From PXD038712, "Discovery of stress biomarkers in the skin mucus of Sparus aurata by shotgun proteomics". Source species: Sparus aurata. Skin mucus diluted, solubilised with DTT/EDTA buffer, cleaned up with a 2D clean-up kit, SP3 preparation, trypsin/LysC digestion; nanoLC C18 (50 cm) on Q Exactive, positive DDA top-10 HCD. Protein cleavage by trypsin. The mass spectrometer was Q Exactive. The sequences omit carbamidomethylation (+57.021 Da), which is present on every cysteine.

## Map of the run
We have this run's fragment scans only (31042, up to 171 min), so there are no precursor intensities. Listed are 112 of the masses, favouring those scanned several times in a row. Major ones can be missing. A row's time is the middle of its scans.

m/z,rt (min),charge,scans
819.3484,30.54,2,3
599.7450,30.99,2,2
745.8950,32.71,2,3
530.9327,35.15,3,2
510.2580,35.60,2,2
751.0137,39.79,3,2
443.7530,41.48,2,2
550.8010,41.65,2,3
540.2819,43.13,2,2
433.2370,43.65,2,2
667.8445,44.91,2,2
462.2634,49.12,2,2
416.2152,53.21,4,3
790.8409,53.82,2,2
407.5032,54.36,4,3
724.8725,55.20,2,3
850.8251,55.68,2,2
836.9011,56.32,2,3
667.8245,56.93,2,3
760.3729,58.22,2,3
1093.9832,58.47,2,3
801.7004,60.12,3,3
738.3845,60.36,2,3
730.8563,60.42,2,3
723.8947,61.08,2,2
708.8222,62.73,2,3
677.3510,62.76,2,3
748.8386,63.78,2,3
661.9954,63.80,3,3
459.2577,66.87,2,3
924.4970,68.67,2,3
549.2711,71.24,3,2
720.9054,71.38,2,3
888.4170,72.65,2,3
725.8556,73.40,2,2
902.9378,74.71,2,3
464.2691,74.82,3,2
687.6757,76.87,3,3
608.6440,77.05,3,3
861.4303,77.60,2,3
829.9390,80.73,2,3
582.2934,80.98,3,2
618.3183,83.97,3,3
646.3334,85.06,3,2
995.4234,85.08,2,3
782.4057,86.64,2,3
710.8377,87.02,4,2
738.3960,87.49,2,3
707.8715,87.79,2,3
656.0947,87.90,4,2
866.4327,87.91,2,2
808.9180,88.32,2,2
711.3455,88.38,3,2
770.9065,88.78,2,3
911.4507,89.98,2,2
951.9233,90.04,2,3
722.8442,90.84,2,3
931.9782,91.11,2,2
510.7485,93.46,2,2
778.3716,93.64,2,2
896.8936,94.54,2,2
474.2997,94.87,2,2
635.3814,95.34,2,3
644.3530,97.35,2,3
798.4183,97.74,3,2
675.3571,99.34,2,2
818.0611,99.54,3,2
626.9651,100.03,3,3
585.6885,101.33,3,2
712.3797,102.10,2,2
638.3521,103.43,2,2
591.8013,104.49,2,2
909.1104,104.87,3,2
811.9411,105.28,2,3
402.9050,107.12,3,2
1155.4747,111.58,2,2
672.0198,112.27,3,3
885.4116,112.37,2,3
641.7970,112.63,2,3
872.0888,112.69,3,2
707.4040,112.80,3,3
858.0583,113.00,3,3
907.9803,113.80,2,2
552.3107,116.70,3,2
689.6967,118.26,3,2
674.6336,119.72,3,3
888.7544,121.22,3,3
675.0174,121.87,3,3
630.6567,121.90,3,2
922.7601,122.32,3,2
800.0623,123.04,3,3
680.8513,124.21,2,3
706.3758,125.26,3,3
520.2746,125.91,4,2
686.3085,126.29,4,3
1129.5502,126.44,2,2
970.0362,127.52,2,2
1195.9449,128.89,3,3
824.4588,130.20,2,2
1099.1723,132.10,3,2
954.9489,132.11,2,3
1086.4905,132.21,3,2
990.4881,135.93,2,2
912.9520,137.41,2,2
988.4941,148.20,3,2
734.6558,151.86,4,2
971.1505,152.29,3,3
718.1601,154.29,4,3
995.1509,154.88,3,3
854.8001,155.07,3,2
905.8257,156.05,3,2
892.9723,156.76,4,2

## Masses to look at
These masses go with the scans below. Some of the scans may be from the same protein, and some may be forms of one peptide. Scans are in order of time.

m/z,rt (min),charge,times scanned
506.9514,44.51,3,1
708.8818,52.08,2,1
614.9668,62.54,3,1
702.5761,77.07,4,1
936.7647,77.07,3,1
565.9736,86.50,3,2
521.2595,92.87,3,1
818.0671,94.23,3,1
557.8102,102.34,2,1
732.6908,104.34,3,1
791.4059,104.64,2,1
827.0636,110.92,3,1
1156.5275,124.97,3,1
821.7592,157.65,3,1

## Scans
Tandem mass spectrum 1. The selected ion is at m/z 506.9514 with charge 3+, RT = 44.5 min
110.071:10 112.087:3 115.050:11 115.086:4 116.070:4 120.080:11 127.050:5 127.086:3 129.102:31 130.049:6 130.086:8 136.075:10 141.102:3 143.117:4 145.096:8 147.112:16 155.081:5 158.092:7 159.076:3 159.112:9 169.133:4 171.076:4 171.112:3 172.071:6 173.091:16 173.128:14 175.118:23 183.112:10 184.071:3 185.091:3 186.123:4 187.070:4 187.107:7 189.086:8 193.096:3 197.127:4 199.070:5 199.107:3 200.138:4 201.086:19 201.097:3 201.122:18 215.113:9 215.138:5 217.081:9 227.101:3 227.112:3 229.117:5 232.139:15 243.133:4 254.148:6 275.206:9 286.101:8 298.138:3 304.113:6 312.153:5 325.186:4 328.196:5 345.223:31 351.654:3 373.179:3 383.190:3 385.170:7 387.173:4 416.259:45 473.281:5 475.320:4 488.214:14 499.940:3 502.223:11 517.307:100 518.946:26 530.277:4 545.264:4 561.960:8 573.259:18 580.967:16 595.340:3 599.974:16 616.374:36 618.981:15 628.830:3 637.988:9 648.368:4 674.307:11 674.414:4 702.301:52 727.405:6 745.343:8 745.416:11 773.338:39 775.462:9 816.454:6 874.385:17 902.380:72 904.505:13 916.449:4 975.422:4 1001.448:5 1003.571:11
Fragment assignments: 129.102: y1-H2O | 201.122: b2 | 147.112: y1 | 173.128: a2 | 904.505: y8 | 1003.571: y9 | 183.112: b2-H2O | 275.206: y2 | 775.462: y7 | 130.086: y1-NH3 | 312.153: b3-H2O | 674.414: y6 | 916.449: b9 | 475.320: y4 | 595.340: y11 2+
Peptide: ISESVVETAQSIKK
P(correct): 90%
Not ruled out: nothing close
Source protein: Synapse-associated protein 1 (SYAP1, A0A671TFG9)
Likely also present: SREEAEAEVTALGR [z=3] - 175.118: y1 | 232.139: y2 | 345.223: y3 | 373.179: b3 | 416.259: y4 | 502.223: b4 | 517.307: y5 | 573.259: b5 | 616.374: y6 | 702.301: b6 | 745.416: y7 | 773.338: b7 | 816.454: y8 | 902.380: b8 | 1001.448: b9

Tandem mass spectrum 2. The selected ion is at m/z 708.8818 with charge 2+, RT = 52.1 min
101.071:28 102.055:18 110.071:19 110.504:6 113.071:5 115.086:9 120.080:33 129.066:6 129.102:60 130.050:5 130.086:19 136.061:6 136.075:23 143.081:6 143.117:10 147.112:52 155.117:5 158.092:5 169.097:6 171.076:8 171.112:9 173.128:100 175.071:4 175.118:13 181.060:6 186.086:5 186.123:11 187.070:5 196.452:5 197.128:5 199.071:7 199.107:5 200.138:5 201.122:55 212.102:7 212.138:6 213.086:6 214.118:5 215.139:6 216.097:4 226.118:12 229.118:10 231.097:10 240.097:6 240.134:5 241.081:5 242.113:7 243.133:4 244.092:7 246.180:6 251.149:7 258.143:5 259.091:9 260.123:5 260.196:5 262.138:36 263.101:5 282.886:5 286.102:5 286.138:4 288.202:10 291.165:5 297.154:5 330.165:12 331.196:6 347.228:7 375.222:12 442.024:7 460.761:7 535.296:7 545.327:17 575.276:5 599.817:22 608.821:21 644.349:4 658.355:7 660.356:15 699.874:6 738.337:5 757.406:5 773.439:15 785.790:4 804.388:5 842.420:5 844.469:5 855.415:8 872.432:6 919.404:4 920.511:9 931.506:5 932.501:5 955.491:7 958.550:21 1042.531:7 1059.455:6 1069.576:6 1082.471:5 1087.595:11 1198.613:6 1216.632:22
Fragment assignments: 173.128: a2 | 129.102: y1-H2O | 201.122: b2 | 147.112: y1 | 262.138: y2 | 1216.632: y11 | 599.817: y11-H2O 2+ | 958.550: y9 | 608.821: y11 2+ | 130.086: y1-NH3 | 102.055: imm. E | 545.327: y5 | 773.439: y7 | 660.356: y6 | 330.165: b3 | 375.222: y3 | 1087.595: y10 | 186.123: internal GK | 229.118: internal VE | 143.117: internal GI-CO | 231.097: internal EE-CO | 259.091: internal EE | 171.112: internal GI | 658.355: y12 2+ | 535.296: y10-H2O 2+ | 1042.531: b10 | 699.874: parent-H2O 2+ | 872.432: b8 | 1069.576: y10-H2O | 241.081: internal EE-H2O | 187.070: internal EG | 757.406: b7 | 286.138: internal IDG
Peptide: TVEEGKIDGIIDK
P(correct): 99%
Not ruled out: nothing close
Source protein: Synapse-associated protein 1 (SYAP1, A0A671TFG9)

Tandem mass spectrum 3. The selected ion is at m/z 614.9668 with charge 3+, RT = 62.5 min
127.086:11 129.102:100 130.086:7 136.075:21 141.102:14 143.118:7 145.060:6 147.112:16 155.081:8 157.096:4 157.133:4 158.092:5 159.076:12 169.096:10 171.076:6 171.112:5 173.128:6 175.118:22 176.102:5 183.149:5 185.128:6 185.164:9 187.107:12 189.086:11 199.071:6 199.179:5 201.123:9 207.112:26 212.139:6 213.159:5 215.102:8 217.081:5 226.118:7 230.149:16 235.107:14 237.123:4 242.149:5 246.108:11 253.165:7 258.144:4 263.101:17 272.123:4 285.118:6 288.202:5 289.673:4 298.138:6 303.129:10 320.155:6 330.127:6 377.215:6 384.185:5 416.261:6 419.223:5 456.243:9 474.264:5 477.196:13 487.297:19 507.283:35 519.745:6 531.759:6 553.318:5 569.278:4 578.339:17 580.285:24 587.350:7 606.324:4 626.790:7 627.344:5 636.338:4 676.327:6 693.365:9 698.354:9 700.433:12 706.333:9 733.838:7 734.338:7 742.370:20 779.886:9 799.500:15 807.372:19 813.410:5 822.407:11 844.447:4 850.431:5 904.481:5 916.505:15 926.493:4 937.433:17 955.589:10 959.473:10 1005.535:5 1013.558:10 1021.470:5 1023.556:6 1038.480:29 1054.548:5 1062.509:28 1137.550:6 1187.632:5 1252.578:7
Fragment assignments: 129.102: y1-H2O | 1038.480: y8 | 807.372: y13 2+ | 578.339: y4 | 937.433: y7 | 230.149: b2 | 147.112: y1 | 477.196: internal FDVD | 822.407: y6 | 693.365: y5 | 706.333: b6 | 734.338: y12 2+ 13C | 733.838: y12 2+ | 1252.578: y10 | 130.086: y1-NH3 | 626.790: y10 2+ | 1137.550: y9 | 676.327: y11 2+ | 212.139: b2-H2O | 377.215: b3 | 330.127: internal DVD | 519.745: y8 2+ | 1021.470: b9 | 289.673: y4 2+ | 258.144: y2-NH3 | 569.278: y9 2+
Peptide: TKFDVDVTDEDFRQK
P(correct): 99%
Not ruled out: nothing close
Source protein: 5'-3' exoribonuclease (XRN2, A0A671WZZ8)

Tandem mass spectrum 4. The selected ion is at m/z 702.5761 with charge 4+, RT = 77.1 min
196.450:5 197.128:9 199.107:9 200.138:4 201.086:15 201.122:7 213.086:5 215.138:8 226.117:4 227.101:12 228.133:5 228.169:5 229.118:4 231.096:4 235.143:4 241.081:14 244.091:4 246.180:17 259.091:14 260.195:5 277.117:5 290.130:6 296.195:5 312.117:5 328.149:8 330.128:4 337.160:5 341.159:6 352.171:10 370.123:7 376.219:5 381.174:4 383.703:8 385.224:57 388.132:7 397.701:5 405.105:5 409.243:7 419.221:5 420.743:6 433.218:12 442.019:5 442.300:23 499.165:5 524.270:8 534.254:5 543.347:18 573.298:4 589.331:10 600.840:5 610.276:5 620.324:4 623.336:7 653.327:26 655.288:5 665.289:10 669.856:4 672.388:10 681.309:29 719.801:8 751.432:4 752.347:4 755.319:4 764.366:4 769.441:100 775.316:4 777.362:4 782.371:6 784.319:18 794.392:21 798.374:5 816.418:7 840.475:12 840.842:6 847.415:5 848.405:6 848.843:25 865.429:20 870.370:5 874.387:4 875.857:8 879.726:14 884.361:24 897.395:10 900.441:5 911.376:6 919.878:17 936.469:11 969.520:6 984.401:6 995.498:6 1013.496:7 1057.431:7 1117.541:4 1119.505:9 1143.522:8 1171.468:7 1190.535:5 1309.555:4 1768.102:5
Fragment assignments: 769.441: y7 | 385.224: y7 2+ | 848.843: b13 2+ | 884.361: b14 2+ | 442.300: y4 | 784.319: b12 2+ | 543.347: y5 | 919.878: b15 2+ | 246.180: y2 | 201.086: internal EA | 259.091: internal EE | 241.081: internal EE-H2O | 840.475: y8 | 227.101: internal PE | 672.388: y6 | 665.289: b5 | 197.128: internal PV | 199.107: internal TP | 719.801: b11 2+ | 328.149: internal PET | 524.270: internal PETPV | 623.336: internal PETPVV | 388.132: internal EEE | 370.123: internal EEE-H2O | 969.520: y9 | 420.743: y8 2+ | 984.401: b16 2+ | 296.195: internal PVV | 312.117: internal EEA-H2O | 376.219: y7-H2O 2+ | 277.117: internal FE | 213.086: internal ET-H2O | 534.254: b4 | 228.169: y2-H2O | 775.316: b12-H2O 2+ | 1309.555: b10 | 231.096: internal ET | 751.432: y7-H2O | 330.128: internal EEA
Peptide: KFEEMKEEEEEEEAAEAPETPVVK
P(correct): 99%
Not ruled out: nothing close
Source protein: Nucleolar protein 58 (NOP58, A0A671Z2K8)

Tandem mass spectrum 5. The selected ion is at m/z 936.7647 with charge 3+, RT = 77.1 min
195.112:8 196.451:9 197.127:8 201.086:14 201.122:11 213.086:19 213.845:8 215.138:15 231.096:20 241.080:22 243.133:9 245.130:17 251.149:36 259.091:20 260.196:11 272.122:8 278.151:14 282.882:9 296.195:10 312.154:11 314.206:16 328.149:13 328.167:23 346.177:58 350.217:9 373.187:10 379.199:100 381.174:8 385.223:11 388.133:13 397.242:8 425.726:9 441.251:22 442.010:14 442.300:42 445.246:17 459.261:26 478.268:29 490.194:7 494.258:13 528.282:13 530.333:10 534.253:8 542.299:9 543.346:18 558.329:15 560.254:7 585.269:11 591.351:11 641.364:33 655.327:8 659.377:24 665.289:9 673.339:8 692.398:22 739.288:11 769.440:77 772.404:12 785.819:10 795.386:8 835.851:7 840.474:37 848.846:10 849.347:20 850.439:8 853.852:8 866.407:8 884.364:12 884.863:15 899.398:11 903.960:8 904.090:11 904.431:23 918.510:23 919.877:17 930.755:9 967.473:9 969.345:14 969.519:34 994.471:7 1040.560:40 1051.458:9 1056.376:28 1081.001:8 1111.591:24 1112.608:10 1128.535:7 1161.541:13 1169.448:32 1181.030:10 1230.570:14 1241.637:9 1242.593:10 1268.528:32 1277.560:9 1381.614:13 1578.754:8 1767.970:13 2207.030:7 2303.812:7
Fragment assignments: 769.440: y7 | 442.300: y4 | 1040.560: y10 | 840.474: y8 | 969.519: y9 | 1111.591: y11 | 849.347: b13 2+ 13C | 543.346: y5 | 919.877: b15 2+ | 884.863: b14 2+ 13C | 328.149: internal PET | 388.133: internal EEE | 884.364: b14 2+ | 385.223: y7 2+ | 848.846: b13 2+ | 296.195: internal PVV | 665.289: b5 | 930.755: parent-NH3 3+ | 272.122: internal EAA | 534.253: b4 | 397.242: internal TPVV
Peptide: KFEEMKEEEEEEEAAEAPETPVVK selected as M+1
P(correct): 90%
Not ruled out: nothing close
Source protein: Nucleolar protein 58 (NOP58, A0A671Z2K8)

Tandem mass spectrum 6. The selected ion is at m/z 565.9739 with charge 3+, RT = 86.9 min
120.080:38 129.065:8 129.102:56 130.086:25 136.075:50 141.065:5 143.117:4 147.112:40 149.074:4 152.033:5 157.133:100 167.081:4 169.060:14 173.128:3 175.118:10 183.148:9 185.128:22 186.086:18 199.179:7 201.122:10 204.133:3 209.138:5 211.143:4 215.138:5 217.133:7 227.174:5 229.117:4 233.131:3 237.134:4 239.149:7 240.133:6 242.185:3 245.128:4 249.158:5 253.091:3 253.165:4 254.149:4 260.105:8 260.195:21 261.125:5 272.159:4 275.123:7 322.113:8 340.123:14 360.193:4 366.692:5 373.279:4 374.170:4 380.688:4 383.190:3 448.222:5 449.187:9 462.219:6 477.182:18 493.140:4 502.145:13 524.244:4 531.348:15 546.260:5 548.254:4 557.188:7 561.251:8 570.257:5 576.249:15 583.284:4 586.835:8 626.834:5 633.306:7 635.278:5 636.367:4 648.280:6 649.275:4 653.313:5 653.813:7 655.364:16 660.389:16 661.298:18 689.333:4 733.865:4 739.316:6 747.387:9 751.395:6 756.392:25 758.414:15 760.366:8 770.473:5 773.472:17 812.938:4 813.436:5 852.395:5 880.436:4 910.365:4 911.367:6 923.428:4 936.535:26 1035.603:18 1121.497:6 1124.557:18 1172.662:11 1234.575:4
Fragment assignments: nothing assigned
Peptide: no peptide assigned

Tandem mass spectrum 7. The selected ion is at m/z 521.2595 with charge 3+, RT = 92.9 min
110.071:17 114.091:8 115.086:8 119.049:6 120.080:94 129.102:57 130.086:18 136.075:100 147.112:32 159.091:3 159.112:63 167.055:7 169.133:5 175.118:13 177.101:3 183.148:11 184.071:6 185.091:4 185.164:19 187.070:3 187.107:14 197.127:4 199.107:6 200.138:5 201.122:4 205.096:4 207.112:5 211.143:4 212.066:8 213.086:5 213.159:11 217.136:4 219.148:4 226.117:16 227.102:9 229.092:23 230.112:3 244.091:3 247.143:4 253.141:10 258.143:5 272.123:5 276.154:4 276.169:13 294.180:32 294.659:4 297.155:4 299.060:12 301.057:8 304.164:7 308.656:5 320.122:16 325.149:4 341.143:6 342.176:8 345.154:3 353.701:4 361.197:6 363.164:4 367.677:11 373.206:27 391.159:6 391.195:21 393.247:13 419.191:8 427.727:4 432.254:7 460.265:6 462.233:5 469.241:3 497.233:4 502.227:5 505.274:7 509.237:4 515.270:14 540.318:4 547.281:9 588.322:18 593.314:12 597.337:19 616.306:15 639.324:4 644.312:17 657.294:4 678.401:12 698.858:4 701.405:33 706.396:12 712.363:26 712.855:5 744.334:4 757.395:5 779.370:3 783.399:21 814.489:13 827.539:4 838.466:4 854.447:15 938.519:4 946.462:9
Fragment assignments: 136.075: imm. Y | 120.080: imm. F | 129.102: y1-H2O | 294.180: y2 | 147.112: y1 | 712.363: y6 | 783.399: y7 | 391.195: b3 | 597.337: y5 | 130.086: y1-NH3 | 320.122: internal DGF | 616.306: b5 | 393.247: y3 | 276.169: b2 | 946.462: y8 | 419.191: internal DGFV | 304.164: internal GFV | 341.143: internal DPQ | 391.159: internal ADGF | 308.656: b5 2+ | 540.318: y4 | 197.127: y3 2+ | 363.164: internal QYA | 469.241: internal KDPQ | 244.091: internal ADG | 779.370: b6
Peptide: FKDPQYADGFVFK
P(correct): 99%
Not ruled out: nothing close
Source protein: 5'-3' exoribonuclease (XRN2, A0A671WZZ8)

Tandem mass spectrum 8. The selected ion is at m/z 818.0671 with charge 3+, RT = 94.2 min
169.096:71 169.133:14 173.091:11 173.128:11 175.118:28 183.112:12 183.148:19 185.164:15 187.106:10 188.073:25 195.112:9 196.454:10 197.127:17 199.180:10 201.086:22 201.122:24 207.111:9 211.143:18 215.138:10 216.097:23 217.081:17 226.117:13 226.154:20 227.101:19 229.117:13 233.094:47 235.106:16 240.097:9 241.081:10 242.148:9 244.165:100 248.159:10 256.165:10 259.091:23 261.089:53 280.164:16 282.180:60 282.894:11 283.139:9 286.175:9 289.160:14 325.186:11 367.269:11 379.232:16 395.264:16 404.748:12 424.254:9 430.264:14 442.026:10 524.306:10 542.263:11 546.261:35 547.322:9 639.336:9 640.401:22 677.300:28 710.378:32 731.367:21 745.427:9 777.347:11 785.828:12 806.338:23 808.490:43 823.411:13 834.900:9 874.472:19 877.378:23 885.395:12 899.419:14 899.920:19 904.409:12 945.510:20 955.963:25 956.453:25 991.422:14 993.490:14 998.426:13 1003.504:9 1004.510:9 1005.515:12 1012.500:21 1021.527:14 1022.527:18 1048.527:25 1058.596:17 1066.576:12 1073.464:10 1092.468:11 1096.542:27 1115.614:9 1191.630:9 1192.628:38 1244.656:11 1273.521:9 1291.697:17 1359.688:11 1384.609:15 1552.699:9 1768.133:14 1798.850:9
Fragment assignments: 546.261: y5 | 677.300: y6 | 175.118: y1 | 877.378: y8 | 806.338: y7 | 945.510: b9 | 874.472: b8 | 1058.596: b10 | 289.160: y2 | 991.422: y9 | 823.411: b16 2+ | 1244.656: b12 | 1359.688: b13 | 1092.468: y10 | 256.165: b3 | 1115.614: b11
Peptide: AALAIRYDALGEDTNAEMGAENR selected as M+1
P(correct): 90%
Not ruled out: nothing close
Source protein: Nucleolar protein 58 (NOP58, A0A671Z2K8)

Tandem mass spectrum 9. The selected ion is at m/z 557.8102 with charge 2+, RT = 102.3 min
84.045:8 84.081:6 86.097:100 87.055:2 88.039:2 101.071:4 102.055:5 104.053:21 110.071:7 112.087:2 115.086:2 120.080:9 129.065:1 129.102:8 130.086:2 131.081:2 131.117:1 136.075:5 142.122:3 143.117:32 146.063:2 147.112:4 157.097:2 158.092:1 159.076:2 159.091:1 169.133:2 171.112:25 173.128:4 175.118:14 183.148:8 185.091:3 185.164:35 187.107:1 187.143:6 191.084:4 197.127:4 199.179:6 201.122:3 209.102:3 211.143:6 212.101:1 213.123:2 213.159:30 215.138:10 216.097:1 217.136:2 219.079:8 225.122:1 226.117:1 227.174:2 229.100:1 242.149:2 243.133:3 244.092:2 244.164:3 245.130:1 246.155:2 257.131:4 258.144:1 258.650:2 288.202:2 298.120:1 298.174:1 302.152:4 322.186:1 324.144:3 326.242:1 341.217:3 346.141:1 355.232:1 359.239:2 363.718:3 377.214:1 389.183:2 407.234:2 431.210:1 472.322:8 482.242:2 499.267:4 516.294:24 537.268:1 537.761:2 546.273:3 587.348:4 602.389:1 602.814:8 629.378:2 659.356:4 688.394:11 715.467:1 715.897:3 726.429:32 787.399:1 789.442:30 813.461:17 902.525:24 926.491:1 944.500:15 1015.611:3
Fragment assignments: 86.097: imm. L/I | 143.117: a2 | 726.429: y6 | 171.112: b2 | 516.294: y4 | 104.053: imm. M | 813.461: y7 | 944.500: y8 | 175.118: y1 | 219.079: internal MS | 183.148: internal PI-CO | 211.143: internal PI | 191.084: internal MS-CO | 499.267: y4-NH3 | 302.152: b3 | 185.091: internal SP | 363.718: y6 2+ | 217.136: internal ML-CO | 629.378: y5 | 389.183: b4 | 112.087: imm. R-NH3 | 157.097: internal SP-CO | 288.202: y2 | 407.234: y7 2+ | 158.092: y1-NH3 | 926.491: y8-H2O | 298.174: internal SPI | 229.100: internal PM | 245.130: internal ML
Peptide: AVMSPIPMLR
P(correct): 99%
Not ruled out: nothing close
Source protein: 5'-3' exoribonuclease (XRN2, A0A671WZZ8)
Likely also present: VLITTDLLAR [z=2] - 213.159: b2 | 246.155: y2 | 326.242: b3 | 359.239: y3 | 472.322: y4 | 587.348: y5 | 688.394: y6 | 789.442: y7 | 902.525: y8 | 1015.611: y9

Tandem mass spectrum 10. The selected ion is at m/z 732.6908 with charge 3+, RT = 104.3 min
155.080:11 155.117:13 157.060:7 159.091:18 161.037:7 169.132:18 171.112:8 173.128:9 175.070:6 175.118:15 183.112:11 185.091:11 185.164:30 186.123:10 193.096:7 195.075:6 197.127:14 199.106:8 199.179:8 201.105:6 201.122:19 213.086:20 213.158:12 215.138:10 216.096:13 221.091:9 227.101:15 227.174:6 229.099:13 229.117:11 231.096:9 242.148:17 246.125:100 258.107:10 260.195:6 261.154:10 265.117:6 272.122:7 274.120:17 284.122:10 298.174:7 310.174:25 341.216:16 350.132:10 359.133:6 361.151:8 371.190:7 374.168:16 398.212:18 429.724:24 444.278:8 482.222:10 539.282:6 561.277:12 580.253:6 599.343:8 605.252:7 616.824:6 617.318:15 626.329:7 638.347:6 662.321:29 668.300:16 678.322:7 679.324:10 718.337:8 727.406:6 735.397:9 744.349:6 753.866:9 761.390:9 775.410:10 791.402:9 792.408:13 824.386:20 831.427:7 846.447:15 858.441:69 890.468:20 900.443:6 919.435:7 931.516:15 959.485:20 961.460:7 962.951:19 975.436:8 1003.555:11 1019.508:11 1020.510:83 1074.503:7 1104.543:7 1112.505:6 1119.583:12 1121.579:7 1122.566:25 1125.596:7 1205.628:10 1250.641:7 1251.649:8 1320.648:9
Fragment assignments: 858.441: y7 | 662.321: y5 | 429.724: y7 2+ | 959.485: y8 | 398.212: y3 | 561.277: y4 | 261.154: y2 | 761.390: y6 | 975.436: b9 | 718.337: b7 | 1104.543: y9-H2O | 157.060: b2-H2O | 605.252: b6 | 1074.503: b10 | 175.070: b2
Peptide: SSGPEFLQEVYTPVTYHNK
P(correct): 99%
Not ruled out: nothing close
Source protein: Dedicator of cytokinesis 8 (DOCK8, A0A671TUV6)
Likely also present: CLSTTEWDGKPVGVWGDYK [z=3] - 274.120: b2 | 310.174: y2 | 361.151: b3 | 482.222: y4 | 668.300: y5 | 824.386: y7 | 1020.510: y9 | 1205.628: y11 | 1320.648: y12

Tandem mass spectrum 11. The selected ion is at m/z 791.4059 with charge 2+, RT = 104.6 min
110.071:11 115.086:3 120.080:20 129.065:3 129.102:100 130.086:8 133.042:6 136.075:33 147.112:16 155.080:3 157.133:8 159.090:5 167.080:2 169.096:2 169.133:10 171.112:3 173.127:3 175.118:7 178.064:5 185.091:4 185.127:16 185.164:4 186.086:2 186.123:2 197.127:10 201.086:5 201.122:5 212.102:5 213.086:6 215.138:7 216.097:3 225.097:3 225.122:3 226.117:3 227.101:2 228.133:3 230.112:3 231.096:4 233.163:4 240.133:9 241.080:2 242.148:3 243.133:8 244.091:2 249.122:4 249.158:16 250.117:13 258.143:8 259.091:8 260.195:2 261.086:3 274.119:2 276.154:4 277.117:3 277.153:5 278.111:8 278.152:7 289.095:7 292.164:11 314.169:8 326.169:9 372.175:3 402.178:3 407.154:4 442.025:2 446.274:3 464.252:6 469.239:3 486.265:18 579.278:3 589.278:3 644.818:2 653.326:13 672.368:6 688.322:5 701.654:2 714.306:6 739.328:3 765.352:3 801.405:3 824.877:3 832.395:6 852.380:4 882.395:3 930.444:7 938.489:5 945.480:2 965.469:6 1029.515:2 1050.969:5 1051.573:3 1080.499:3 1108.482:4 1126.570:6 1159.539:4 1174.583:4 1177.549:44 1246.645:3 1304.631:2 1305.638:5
Fragment assignments: 129.102: y1-H2O | 1177.549: y10 | 136.075: imm. Y | 147.112: y1 | 249.158: a2 | 653.326: y11 2+ | 326.169: internal PDL | 130.086: y1-NH3 | 278.152: y2 | 464.252: y4 | 714.306: internal PDLSWD | 965.469: y8 | 277.153: b2 | 1305.638: y11 | 159.090: imm. W | 852.380: y7 | 1159.539: y10-H2O | 579.278: y5 | 1080.499: y9 | 589.278: y10 2+ | 765.352: y6 | 644.818: y11-NH3 2+
Peptide: LYKPDLSWDSVMK
P(correct): 99%
Not ruled out: nothing close
Source protein: Gamma-interferon-inducible lysosomal thiol reductase (ifi30, B2RFS3)

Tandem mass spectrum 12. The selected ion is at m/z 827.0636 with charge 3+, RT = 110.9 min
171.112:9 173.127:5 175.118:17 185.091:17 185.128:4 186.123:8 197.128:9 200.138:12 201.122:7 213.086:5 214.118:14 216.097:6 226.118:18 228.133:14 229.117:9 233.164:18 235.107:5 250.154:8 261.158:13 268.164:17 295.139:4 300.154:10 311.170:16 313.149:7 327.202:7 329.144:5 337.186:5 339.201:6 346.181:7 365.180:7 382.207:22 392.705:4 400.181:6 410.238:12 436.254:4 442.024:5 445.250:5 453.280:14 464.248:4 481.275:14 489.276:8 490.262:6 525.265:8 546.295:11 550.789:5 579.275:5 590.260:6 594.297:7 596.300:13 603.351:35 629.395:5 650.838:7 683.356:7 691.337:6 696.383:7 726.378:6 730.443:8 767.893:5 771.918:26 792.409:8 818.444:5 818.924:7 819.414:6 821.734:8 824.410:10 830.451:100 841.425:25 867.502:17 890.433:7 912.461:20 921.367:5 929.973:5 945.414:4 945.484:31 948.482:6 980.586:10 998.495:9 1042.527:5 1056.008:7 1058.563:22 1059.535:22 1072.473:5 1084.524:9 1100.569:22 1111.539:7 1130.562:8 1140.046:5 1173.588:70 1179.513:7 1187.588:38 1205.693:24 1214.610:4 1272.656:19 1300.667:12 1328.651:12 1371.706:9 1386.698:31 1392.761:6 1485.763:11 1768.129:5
Fragment assignments: 1187.588: y12 | 841.425: y8 | 1059.535: y10 | 912.461: y9 | 175.118: y1 | 185.091: b2 | 1300.667: y13 | 546.295: y5 | 1371.706: y14 | 1130.562: y11 | 1179.513: b11 | 683.356: y6 | 313.149: b3 | 650.838: y13 2+ | 594.297: y12 2+ | 346.181: y3 | 400.181: b4 | 445.250: y4 | 767.893: y15 2+ | 295.139: b3-H2O | 945.414: b9 | 392.705: y7 2+
Peptide: SPQSSSEELYALGAFAGTHTVNGR
P(correct): 99%
Not ruled out: nothing close
Source protein: Biotinidase (BTD, A0A671TH32)

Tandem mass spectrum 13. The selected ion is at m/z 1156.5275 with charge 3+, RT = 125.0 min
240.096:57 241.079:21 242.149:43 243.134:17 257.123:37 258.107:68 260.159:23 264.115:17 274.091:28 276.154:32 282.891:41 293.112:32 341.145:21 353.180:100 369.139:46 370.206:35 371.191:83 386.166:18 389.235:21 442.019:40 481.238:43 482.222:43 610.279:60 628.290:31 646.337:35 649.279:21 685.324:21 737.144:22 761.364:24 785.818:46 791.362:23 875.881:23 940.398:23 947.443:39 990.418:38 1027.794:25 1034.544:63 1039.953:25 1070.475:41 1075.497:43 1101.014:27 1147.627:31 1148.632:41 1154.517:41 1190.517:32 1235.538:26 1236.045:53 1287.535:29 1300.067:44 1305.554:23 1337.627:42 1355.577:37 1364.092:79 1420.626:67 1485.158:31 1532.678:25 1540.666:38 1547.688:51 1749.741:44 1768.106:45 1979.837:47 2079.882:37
Fragment assignments: 353.180: b3-H2O | 371.191: b3 | 1364.092: y22 2+ | 258.107: internal QE | 1420.626: y23 2+ | 610.279: b5-H2O | 240.096: internal QE-H2O | 1236.045: y20 2+ 13C | 1547.688: y12 | 1979.837: y16 | 1749.741: y14 | 1300.067: y21 2+ | 1075.497: y8 | 481.238: b4-H2O | 482.222: b4-NH3 | 242.149: internal LQ | 947.443: y7 | 1540.666: y25-NH3 2+ | 990.418: y16 2+ | 1355.577: y22-NH3 2+ | 257.123: internal QQ | 646.337: y5 | 370.206: internal LQQ | 1190.517: y9 | 293.112: internal EY | 276.154: y2 | 628.290: b5 | 1485.158: y24 2+ | 1287.535: y10-H2O | 1235.538: y20 2+ | 1039.953: y17 2+ | 761.364: y6 | 1305.554: y10 | 389.235: y3 | 386.166: internal QQE | 243.134: b2
Peptide: ELQQELQEYEVVTESDNKDDQWDQEIEK
P(correct): 99%
Not ruled out: nothing close
Source protein: Synapse-associated protein 1 (SYAP1, A0A671TFG9)

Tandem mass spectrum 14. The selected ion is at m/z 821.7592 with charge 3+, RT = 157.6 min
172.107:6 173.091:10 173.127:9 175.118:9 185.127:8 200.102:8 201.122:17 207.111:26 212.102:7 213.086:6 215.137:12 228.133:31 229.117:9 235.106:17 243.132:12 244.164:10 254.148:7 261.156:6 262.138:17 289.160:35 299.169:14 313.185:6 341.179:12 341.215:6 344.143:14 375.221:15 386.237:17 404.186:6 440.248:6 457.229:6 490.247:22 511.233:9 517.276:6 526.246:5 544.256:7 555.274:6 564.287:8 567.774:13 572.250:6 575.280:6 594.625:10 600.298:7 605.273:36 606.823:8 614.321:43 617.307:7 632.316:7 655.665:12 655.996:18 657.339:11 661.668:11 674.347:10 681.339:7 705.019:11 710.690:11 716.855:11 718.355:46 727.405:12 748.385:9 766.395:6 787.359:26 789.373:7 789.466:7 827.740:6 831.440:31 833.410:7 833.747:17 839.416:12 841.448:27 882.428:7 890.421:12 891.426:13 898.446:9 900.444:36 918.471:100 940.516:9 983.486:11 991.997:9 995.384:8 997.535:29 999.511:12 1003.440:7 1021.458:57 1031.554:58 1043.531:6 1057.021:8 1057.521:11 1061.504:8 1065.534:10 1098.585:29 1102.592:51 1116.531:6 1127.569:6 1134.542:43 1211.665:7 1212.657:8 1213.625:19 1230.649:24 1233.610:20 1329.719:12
Fragment assignments: 918.471: y8 | 1031.554: y9 | 1021.458: b9 | 1102.592: y10 | 718.355: y6 | 1134.542: b10 | 605.273: y5 | 831.440: y7 | 228.133: internal VQ | 207.111: a2 | 1230.649: y11 | 490.247: y4 | 1233.610: b11 | 1213.625: y11-NH3 | 235.106: b2 | 201.122: internal IS | 262.138: y2 | 375.221: y3 | 299.169: internal VQA | 344.143: internal LDD | 567.774: b10 2+ | 891.426: b8 13C | 341.179: internal PDK | 890.421: b8 | 1329.719: y12 | 716.855: b13 2+ | 674.347: b6 | 173.127: internal IS-CO | 229.117: internal LD | 511.233: b9 2+ | 200.102: internal QA | 606.823: y11-H2O 2+ | 185.127: internal AI | 617.307: b11 2+ | 789.373: b7 | 1003.440: b9-H2O | 681.339: b12 2+ | 457.229: internal LLDD | 1116.531: b10-H2O | 213.086: internal PD | 575.280: b5 | 313.185: internal QAI | 440.248: internal PDKV | 555.274: internal PDKVD | 341.215: internal IVQ | 172.107: internal QA-CO
Peptide: FSPDKVDTMIVQAISLLDDLDK
P(correct): 99%
Not ruled out: nothing close
Source protein: Nucleolar protein 58 (NOP58, A0A671Z2K8)

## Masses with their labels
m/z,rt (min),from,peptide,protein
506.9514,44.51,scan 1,ISESVVETAQSIKK,SYAP1
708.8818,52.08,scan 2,TVEEGKIDGIIDK,SYAP1
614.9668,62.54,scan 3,TKFDVDVTDEDFRQK,XRN2
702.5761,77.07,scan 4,KFEEMKEEEEEEEAAEAPETPVVK,NOP58
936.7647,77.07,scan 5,KFEEMKEEEEEEEAAEAPETPVVK selected as M+1,NOP58
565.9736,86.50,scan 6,not assigned,-
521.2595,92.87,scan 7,FKDPQYADGFVFK,XRN2
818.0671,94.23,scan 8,AALAIRYDALGEDTNAEMGAENR selected as M+1,NOP58
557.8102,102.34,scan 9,AVMSPIPMLR,XRN2
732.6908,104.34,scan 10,SSGPEFLQEVYTPVTYHNK,DOCK8
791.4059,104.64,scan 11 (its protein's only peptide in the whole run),LYKPDLSWDSVMK,ifi30 (rests on one peptide)
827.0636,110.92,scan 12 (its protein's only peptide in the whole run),SPQSSSEELYALGAFAGTHTVNGR,BTD (rests on one peptide)
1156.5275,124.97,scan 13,ELQQELQEYEVVTESDNKDDQWDQEIEK,SYAP1
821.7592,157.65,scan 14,FSPDKVDTMIVQAISLLDDLDK,NOP58

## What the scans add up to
- Scans 1, 2 and 13: 3 peptides of Synapse-associated protein 1 (SYAP1, A0A671TFG9). These scans cover residues 80-106 and 332-359 of its 366 residues.
- Scans 3, 7 and 9: 3 peptides of 5'-3' exoribonuclease (XRN2, A0A671WZZ8). These scans cover residues 535-549, 746-755 and 767-779 of its 971 residues.
- Scans 4, 5, 8 and 14: 3 peptides of Nucleolar protein 58 (NOP58, A0A671Z2K8). These scans cover residues 154-175, 367-389 and 445-468 of its 539 residues.